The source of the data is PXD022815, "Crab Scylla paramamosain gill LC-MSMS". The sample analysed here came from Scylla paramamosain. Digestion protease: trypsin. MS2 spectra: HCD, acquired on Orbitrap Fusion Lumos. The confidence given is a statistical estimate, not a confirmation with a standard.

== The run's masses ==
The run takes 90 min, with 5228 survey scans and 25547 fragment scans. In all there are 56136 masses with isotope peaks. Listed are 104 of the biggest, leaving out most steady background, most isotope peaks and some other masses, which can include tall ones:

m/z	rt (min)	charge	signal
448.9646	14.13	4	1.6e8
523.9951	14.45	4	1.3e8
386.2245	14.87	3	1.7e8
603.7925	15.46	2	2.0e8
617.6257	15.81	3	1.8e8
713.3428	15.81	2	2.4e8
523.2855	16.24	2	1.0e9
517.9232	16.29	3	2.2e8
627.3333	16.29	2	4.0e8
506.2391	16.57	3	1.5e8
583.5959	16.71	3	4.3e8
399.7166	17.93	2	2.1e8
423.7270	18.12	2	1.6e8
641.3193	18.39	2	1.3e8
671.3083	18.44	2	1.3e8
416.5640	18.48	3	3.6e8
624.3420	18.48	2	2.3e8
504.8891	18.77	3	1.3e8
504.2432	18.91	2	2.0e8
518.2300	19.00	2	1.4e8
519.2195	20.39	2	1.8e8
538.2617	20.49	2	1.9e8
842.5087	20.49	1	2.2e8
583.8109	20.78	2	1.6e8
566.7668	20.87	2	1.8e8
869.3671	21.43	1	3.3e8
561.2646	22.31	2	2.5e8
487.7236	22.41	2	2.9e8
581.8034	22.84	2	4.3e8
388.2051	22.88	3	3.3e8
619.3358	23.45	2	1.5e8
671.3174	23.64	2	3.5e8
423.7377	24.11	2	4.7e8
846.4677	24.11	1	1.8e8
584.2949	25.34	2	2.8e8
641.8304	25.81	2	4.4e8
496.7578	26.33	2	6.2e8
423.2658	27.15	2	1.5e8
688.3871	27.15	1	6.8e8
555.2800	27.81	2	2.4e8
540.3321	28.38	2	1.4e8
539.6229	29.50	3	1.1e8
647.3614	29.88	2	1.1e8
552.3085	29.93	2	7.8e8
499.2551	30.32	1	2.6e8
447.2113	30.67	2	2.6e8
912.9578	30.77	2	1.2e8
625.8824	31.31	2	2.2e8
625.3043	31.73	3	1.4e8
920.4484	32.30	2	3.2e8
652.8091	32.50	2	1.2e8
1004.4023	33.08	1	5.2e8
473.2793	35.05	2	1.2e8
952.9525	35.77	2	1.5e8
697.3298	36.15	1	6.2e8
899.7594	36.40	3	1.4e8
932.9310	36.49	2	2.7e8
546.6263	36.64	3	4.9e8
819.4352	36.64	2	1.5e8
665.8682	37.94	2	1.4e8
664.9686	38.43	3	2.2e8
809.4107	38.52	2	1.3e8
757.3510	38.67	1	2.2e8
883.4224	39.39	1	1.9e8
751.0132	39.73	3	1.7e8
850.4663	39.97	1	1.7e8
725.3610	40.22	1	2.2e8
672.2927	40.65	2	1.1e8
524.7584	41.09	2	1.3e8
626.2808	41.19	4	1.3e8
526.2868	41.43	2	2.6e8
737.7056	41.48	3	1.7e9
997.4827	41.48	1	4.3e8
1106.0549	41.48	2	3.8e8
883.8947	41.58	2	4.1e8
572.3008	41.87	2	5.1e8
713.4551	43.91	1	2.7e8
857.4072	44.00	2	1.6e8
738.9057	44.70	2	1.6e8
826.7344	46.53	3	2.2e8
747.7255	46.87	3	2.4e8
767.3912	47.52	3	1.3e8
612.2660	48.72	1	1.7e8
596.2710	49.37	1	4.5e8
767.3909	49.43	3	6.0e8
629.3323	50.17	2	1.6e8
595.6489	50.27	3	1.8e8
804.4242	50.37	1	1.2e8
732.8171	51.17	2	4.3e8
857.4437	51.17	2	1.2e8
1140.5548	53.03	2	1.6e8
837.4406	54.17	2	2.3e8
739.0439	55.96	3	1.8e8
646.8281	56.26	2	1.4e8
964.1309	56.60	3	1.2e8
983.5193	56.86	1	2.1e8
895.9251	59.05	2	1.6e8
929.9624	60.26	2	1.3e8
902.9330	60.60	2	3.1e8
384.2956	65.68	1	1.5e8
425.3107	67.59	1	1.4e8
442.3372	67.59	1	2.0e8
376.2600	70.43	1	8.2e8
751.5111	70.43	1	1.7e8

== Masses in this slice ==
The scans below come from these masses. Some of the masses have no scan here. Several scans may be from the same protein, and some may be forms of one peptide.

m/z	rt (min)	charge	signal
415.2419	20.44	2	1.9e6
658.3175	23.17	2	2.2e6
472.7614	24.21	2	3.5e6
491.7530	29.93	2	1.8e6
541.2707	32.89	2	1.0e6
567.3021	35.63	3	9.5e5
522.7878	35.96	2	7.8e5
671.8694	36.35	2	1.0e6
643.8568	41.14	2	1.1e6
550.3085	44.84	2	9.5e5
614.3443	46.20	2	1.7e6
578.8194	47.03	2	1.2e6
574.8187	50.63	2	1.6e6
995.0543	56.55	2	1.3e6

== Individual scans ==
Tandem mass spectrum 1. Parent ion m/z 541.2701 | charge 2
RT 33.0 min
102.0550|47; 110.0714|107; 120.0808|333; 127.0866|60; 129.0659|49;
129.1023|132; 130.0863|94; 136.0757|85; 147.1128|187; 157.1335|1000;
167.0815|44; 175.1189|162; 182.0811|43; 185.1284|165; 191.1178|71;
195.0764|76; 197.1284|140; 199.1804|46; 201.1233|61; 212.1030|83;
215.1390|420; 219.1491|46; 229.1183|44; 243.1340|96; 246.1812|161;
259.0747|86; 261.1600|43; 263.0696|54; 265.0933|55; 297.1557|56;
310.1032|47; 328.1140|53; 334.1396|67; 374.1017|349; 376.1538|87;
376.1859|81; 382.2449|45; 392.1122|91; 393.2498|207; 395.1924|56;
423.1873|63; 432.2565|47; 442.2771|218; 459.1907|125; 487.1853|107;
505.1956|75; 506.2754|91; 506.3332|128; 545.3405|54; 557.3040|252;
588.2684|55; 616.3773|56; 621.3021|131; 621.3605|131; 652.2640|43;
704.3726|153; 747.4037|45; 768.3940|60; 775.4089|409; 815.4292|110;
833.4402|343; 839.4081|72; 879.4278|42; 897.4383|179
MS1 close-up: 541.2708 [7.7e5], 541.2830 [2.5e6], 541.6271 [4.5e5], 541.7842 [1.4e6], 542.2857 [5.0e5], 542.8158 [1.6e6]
Fragment matches: y1 175.1189, y4 506.2754, y5 621.3021, y7 839.4081, b2 243.1340, y4-64 442.2771, y5-64 557.3040, y6-64 704.3726, y7-64 775.4089, a1 102.0550, a2 215.1390, immonium F 120.0808
First choice: EIAFDAIM[Oxidation]R (moderate)

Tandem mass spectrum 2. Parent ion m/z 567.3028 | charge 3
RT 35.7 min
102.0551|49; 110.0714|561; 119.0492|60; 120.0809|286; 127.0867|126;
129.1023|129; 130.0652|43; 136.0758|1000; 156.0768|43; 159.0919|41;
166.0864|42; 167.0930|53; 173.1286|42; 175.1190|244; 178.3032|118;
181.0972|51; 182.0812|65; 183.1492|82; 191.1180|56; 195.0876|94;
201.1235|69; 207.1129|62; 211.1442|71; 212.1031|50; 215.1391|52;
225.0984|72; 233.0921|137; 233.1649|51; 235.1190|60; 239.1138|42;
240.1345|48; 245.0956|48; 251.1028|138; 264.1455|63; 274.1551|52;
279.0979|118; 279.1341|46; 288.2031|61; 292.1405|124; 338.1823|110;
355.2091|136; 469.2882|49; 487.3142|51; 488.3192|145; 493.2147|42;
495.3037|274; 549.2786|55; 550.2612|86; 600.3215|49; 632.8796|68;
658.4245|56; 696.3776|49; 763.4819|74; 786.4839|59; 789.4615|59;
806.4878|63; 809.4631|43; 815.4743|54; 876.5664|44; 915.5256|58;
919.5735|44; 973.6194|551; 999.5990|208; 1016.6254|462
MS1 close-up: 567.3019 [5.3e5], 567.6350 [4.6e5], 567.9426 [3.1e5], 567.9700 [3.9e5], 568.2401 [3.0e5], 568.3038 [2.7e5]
Fragment matches: nothing assigned
First choice: unassigned

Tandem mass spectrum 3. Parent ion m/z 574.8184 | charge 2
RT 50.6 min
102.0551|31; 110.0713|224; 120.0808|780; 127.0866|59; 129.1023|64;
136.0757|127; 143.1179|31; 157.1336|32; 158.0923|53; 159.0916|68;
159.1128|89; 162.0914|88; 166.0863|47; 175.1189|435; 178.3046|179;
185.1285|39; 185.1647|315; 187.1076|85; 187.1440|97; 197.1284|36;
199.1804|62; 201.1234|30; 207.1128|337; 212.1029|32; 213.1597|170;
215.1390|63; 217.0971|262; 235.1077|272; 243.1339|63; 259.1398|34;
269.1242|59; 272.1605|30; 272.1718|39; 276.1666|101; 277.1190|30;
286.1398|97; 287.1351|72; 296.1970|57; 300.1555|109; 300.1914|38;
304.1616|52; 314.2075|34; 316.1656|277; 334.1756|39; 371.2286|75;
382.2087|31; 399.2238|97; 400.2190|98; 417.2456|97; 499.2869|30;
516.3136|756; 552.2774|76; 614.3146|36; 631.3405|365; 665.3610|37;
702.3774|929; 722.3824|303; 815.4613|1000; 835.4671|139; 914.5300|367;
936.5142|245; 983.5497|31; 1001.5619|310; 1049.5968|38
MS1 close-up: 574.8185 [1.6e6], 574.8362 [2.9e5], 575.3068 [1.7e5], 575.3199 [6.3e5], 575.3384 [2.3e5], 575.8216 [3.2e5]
Fragment matches: y1 175.1189, y2 304.1616, y3 417.2456, y4 516.3136, y5 631.3405, y6 702.3774, y7 815.4613, y8 914.5300, y9 1001.5619, b2 235.1077, b3 334.1756, y1-17 158.0923, y2-17 287.1351, y3-17 400.2190, y4-17 499.2869, y5-17 614.3146, y9-18 983.5497, b2-18 217.0971, b3-18 316.1656, a2 207.1128, internal-LA-28 157.1336, internal-SV-28 159.1128, internal-LA 185.1285, internal-VL-28 185.1647, internal-SV 187.1076, internal-VL 213.1597, internal-LE-28 215.1390, internal-LE 243.1339, internal-ADV 286.1398, internal-LAD 300.1555, internal-SVL 300.1914, internal-SVLA 371.2286, internal-VLAD 399.2238, immonium E 102.0551, immonium F 120.0808
First choice: FSVLADVLER (very strong)

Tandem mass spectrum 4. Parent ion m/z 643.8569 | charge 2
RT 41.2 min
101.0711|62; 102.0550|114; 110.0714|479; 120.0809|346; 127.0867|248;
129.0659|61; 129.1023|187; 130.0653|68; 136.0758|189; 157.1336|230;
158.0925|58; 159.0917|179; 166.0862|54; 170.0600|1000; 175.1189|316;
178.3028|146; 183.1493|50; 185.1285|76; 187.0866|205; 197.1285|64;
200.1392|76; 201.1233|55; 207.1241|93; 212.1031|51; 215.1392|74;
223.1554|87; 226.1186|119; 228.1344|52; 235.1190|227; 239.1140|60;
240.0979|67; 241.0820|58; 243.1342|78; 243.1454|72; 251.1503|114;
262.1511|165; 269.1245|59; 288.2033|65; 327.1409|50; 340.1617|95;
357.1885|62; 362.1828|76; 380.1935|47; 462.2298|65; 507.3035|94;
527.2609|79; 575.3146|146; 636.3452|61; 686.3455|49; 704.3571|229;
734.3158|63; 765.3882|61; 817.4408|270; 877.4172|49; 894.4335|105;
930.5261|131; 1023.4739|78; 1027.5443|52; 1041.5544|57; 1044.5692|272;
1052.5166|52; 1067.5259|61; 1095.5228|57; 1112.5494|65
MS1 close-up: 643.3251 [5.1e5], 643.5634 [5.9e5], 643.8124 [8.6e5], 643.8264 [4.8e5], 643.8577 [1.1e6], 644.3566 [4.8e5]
Fragment matches: y1 175.1189, y2 262.1511, y4 462.2298, y5 575.3146, y6 704.3571, y7 817.4408, y8 930.5261, y9 1044.5692, b2 243.1454, b3 357.1885, y1-17 158.0925, y6-18 686.3455, y9-17 1027.5443, b2-17 226.1186, b3-17 340.1617, immonium E 102.0550
First choice: AK[Carbamyl]NLLELAESR (moderate) / [Carbamyl]-AKNLLELAESR (very weak)
Same sequence; the site is what is uncertain.

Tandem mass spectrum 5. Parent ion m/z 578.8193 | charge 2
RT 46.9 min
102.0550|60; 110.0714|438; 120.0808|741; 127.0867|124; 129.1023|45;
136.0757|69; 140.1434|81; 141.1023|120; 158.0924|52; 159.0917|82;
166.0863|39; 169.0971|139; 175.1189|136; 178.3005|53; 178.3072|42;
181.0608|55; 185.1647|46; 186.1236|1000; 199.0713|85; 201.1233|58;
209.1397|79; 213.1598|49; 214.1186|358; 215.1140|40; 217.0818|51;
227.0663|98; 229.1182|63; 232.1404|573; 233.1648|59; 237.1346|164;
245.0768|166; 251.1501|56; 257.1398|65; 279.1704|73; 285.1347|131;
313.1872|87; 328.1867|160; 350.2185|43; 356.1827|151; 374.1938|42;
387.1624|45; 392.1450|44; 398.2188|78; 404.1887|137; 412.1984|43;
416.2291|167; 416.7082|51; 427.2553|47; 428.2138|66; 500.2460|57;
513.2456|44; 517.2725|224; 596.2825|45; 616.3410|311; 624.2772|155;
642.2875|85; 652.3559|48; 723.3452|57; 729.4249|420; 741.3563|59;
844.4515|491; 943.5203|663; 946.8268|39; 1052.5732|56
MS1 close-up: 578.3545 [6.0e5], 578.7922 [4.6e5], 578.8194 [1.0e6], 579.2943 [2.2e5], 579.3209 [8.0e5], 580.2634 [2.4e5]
Fragment matches: y1 175.1189, y2 232.1404, y4 404.1887, y5 517.2725, y6 616.3410, y7 729.4249, y8 844.4515, y9 943.5203, b2 214.1186, b3 313.1872, b4 428.2138, y1-17 158.0924, y2-17 215.1140, y4-17 387.1624, y5-17 500.2460, a2 186.1236, internal-IV-28 185.1647, internal-DI-28 201.1233, internal-IV 213.1598, internal-DI 229.1182, internal-VDI 328.1867, internal-VVDI 427.2553
First choice: NVVDIVLGDGR (very strong)

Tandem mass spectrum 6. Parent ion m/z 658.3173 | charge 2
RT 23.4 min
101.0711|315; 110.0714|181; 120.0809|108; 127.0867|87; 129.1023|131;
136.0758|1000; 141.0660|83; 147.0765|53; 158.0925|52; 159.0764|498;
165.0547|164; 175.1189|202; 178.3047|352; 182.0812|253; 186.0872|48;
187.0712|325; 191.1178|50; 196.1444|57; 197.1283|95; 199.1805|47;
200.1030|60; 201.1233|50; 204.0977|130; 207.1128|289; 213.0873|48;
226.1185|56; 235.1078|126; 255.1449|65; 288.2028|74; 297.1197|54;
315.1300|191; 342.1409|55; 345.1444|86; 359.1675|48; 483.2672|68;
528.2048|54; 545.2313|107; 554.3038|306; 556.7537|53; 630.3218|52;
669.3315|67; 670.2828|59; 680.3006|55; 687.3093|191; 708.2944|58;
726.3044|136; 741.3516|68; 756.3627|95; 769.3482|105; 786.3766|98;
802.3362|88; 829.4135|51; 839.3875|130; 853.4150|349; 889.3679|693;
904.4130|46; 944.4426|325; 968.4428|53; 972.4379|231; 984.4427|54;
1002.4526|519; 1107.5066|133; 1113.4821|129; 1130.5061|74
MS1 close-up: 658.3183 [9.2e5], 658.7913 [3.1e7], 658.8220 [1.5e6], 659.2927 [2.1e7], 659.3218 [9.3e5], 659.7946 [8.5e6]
Fragment matches: y1 175.1189, y4 483.2672, y5 554.3038, y6 669.3315, y7 756.3627, y8 853.4150, y9 968.4428, b2 235.1078, y1-17 158.0925, y2-17 255.1449, a2 207.1128, immonium Y 136.0758
First choice: AYLDPSDAPNPR (very strong)

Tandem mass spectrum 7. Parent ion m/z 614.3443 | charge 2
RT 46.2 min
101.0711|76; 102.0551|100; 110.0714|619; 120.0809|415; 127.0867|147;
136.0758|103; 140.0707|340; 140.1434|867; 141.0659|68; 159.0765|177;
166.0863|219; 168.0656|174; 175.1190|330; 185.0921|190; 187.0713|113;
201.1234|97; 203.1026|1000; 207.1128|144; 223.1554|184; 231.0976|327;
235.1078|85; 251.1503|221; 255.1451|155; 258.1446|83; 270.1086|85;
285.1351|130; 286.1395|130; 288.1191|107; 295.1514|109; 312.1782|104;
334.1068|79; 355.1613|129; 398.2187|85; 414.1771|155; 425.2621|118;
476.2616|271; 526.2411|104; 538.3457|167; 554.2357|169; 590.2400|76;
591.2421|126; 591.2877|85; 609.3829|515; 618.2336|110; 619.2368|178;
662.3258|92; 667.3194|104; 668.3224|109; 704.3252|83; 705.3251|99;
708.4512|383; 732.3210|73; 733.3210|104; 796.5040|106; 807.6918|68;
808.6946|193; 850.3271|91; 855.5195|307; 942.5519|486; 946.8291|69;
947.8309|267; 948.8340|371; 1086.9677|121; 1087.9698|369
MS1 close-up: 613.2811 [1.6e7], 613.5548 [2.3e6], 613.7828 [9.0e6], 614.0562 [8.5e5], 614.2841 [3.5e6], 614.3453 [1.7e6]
Fragment matches: y1 175.1190, y2 312.1782, y3 425.2621, y4 538.3457, y5 609.3829, y6 708.4512, y7 855.5195, y8 942.5519, b3 286.1395, y2-17 295.1514, b4-18 355.1613, a3 258.1446, immonium H 110.0714, immonium F 120.0809
First choice: DGLSFVAIIHR (very strong)

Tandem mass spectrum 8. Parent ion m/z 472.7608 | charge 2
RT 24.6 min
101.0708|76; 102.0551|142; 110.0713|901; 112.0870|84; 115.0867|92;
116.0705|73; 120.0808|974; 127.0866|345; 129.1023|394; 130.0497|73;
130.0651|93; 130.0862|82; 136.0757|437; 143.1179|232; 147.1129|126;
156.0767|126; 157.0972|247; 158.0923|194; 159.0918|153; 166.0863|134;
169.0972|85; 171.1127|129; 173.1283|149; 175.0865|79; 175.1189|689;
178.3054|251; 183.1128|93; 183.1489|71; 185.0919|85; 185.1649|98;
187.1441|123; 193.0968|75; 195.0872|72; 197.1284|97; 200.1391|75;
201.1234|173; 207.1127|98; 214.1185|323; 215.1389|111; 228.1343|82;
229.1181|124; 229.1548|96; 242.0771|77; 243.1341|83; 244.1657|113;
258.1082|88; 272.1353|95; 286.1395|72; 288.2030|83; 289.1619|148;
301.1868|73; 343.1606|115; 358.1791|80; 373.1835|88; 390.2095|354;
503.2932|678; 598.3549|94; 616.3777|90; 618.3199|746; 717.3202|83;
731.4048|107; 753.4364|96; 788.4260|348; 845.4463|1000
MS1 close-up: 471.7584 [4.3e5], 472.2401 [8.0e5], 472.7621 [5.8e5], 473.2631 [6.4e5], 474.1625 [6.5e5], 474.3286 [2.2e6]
Fragment matches: y1 175.1189, y3 289.1619, y4 390.2095, y5 503.2932, y6 618.3199, y7 731.4048, y8 788.4260, y9 845.4463, b2 157.0972, b3 214.1185, y1-17 158.0923, y3-17 272.1353, y4-17 373.1835, a2 129.1023, internal-GL-28 143.1179, internal-GL 171.1127, internal-LT-28 187.1441, internal-LT-18 197.1284, internal-LD-28 201.1234, internal-LT 215.1389, internal-GGL 228.1343, internal-LD 229.1181, internal-GLD 286.1395, internal-GGLD 343.1606, immonium R-17 112.0870
First choice: VGGLDLTGGR (very strong)

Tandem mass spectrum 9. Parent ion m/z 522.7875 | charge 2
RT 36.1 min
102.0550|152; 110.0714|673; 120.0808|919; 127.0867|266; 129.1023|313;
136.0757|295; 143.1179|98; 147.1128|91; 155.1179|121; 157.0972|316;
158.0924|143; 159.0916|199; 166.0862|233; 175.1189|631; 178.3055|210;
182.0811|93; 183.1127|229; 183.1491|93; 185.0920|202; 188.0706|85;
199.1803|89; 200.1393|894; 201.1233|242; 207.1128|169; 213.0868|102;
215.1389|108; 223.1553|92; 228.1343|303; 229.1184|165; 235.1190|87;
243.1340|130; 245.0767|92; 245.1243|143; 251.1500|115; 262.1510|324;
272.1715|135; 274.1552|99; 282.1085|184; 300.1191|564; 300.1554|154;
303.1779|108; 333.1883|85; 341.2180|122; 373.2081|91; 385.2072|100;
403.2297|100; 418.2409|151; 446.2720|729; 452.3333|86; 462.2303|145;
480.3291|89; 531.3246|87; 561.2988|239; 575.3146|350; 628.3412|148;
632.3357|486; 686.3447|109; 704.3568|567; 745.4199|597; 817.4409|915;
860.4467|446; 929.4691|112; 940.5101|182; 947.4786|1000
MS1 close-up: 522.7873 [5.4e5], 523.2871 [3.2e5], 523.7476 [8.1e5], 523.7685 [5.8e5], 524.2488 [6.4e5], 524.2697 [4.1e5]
Fragment matches: y1 175.1189, y2 262.1510, y4 462.2303, y5 575.3146, y6 704.3568, y7 817.4409, b2 228.1343, b3 341.2180, y1-17 158.0924, y2-17 245.1243, y6-18 686.3447, a2 200.1393, immonium E 102.0550
First choice: NLLELAESR (strong)

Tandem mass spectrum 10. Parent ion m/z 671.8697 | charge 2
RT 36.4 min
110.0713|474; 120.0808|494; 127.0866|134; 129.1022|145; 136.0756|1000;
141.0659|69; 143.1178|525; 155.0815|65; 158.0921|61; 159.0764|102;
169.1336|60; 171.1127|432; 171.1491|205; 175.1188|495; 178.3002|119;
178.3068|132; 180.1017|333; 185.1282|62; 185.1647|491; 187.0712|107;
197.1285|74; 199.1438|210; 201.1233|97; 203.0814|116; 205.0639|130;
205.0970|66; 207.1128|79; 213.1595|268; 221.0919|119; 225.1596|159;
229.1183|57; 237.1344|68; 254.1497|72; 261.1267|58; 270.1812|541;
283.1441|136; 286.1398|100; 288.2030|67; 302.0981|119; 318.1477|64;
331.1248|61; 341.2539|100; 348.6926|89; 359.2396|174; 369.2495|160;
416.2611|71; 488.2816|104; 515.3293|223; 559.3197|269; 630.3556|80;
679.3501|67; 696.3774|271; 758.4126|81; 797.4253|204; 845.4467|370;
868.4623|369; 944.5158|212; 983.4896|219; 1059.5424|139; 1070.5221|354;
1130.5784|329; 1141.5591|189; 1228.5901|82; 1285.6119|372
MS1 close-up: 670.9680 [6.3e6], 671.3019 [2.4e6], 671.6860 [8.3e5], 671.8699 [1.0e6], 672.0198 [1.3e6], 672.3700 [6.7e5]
Fragment matches: y1 175.1188, y2 288.2030, y4 416.2611, y5 515.3293, y6 630.3556, y7 758.4126, y8 845.4467, y9 944.5158, y10 1059.5424, y11 1130.5784, b2 213.1595, y1-17 158.0921, a2 185.1647, internal-VAD 286.1398, internal-SQD 331.1248
First choice: LVADVSQDVAGLR (very strong)
Likely also present: GLVVVLM[Oxidation]GSASDATHAEAIR, charge 3, m/z 671.69; its peaks: b2 171.1127, b3 270.1812, y3 359.2396, b4 369.2495, y4 488.2816, y5 559.3197, y6 696.3774, y7 797.4253, y8 868.4623, y9 983.4896, y10 1070.5221, y11 1141.5591, y12 1228.5901, y13 1285.6119

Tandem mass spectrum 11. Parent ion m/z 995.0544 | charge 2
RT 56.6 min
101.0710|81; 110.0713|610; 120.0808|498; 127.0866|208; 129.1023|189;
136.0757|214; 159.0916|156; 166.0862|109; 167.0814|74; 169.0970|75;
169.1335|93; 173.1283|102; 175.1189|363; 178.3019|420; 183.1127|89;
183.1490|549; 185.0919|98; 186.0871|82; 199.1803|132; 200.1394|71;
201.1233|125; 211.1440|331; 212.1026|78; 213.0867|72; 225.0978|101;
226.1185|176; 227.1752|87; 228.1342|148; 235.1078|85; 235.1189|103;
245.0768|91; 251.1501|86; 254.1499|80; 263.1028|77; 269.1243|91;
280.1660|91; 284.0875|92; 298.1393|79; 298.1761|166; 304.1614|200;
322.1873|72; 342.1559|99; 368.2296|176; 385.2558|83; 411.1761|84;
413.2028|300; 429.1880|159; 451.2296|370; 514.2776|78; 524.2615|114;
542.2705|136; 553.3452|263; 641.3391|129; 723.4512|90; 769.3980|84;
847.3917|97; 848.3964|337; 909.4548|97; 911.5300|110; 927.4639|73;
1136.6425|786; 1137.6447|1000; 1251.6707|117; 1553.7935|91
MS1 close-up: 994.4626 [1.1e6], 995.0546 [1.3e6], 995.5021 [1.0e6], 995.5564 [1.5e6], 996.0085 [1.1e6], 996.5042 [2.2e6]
Fragment matches: y1 175.1189, y3 385.2558, y5 553.3452, y7 723.4512, y9 911.5300, y11 1136.6425, y12 1251.6707, b2 227.1752, y3-17 368.2296, a2 199.1803, immonium Q 101.0710, y11+i 1137.6447
First choice: LLPLSDVDPQSTGLPAPLR (strong)

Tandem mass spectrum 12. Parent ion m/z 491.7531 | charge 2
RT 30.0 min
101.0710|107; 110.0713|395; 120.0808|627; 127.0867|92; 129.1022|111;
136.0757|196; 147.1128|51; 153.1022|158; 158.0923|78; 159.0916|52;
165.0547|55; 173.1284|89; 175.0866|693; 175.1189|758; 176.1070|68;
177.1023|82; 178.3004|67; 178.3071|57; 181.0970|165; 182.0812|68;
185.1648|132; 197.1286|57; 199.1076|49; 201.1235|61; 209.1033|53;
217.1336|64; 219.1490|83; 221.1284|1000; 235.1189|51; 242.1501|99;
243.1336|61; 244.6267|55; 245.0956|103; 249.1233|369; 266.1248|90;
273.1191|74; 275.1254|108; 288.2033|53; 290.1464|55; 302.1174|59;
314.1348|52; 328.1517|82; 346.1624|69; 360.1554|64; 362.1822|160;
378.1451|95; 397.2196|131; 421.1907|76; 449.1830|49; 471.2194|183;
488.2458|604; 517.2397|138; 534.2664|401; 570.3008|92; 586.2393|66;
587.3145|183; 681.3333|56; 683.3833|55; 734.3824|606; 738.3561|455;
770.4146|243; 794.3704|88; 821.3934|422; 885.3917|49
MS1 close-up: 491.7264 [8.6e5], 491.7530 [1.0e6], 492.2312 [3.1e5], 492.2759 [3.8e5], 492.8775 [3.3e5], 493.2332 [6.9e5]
Fragment matches: y1 175.1189, y2 290.1464, y4 488.2458, y4(2+) 244.6267, y5 587.3145, y6 734.3824, b2 249.1233, y1-17 158.0923, y2-17 273.1191, y4-17 471.2194, a2 221.1284, internal-PT-18 181.0970, internal-VP 197.1286, internal-PT 199.1076, internal-PTD 314.1348, immonium F 120.0808
First choice: TFFVPTDR (very strong)

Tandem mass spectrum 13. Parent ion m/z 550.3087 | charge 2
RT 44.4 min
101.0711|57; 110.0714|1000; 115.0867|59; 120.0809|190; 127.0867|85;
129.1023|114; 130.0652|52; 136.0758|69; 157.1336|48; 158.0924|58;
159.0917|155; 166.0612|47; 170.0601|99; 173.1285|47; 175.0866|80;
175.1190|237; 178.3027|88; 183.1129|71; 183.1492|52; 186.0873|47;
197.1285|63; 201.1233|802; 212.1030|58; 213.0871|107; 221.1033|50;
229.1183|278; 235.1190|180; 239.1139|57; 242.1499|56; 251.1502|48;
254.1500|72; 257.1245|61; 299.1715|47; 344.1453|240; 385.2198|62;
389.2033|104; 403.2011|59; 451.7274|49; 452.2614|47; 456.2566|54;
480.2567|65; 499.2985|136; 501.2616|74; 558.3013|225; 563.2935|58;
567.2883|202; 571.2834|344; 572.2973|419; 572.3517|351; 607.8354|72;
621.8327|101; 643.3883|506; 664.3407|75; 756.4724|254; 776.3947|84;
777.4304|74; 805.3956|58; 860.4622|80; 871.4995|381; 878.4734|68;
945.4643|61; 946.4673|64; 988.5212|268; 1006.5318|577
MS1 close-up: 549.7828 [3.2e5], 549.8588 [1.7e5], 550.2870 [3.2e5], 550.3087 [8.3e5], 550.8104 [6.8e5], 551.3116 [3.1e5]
Fragment matches: y1 175.1190, y5 572.3517, y6 643.3883, y7 756.4724, y8 871.4995, b2 229.1183, b3 344.1453, y1-17 158.0924, a2 201.1233, internal-LAG 242.1499, internal-AGQ 257.1245, internal-GQL 299.1715, immonium Q 101.0711
First choice: DLDLAGQLVR (very strong)

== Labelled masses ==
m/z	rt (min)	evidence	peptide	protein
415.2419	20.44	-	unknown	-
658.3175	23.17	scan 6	AYLDPSDAPNPR	phospholipase D (A0AAW0TD05)
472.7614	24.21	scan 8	VGGLDLTGGR	phospholipase D (A0AAW0TD05)
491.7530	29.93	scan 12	TFFVPTDR	FAS1 domain-containing protein (A0AAW0U9L5)
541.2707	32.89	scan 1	EIAFDAIM[Oxidation]R (uncertain)	Protein transport protein Sec24C-like (A0AAW0SRQ7), if the peptide is right
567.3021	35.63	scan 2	unknown	-
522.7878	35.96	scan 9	NLLELAESR	FAS1 domain-containing protein (A0AAW0U9L5)
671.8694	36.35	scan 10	LVADVSQDVAGLR	phospholipase D (A0AAW0TD05)
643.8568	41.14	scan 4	AK[Carbamyl]NLLELAESR (site uncertain)	FAS1 domain-containing protein (A0AAW0U9L5)
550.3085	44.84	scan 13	DLDLAGQLVR	FAS1 domain-containing protein (A0AAW0U9L5)
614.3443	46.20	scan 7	DGLSFVAIIHR	Calponin-homology (CH) domain-containing protein (A0AAW0TL77)
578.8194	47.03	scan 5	NVVDIVLGDGR	FAS1 domain-containing protein (A0AAW0U9L5)
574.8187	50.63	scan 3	FSVLADVLER	FAS1 domain-containing protein (A0AAW0U9L5)
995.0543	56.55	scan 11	LLPLSDVDPQSTGLPAPLR	Protein transport protein Sec24C-like (A0AAW0SRQ7)

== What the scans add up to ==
- Scans 3, 4, 5, 9, 12 and 13: 6 peptides of FAS1 domain-containing protein (O3P69_006221, A0AAW0U9L5). These scans cover residues 398-418, 532-542, 590-599 and 712-719 of its 1748 residues.
- Scans 6, 8 and 10: 3 peptides of phospholipase D (O3P69_012226, A0AAW0TD05). These scans cover residues 68-80, 505-514 and 889-900 of its 945 residues.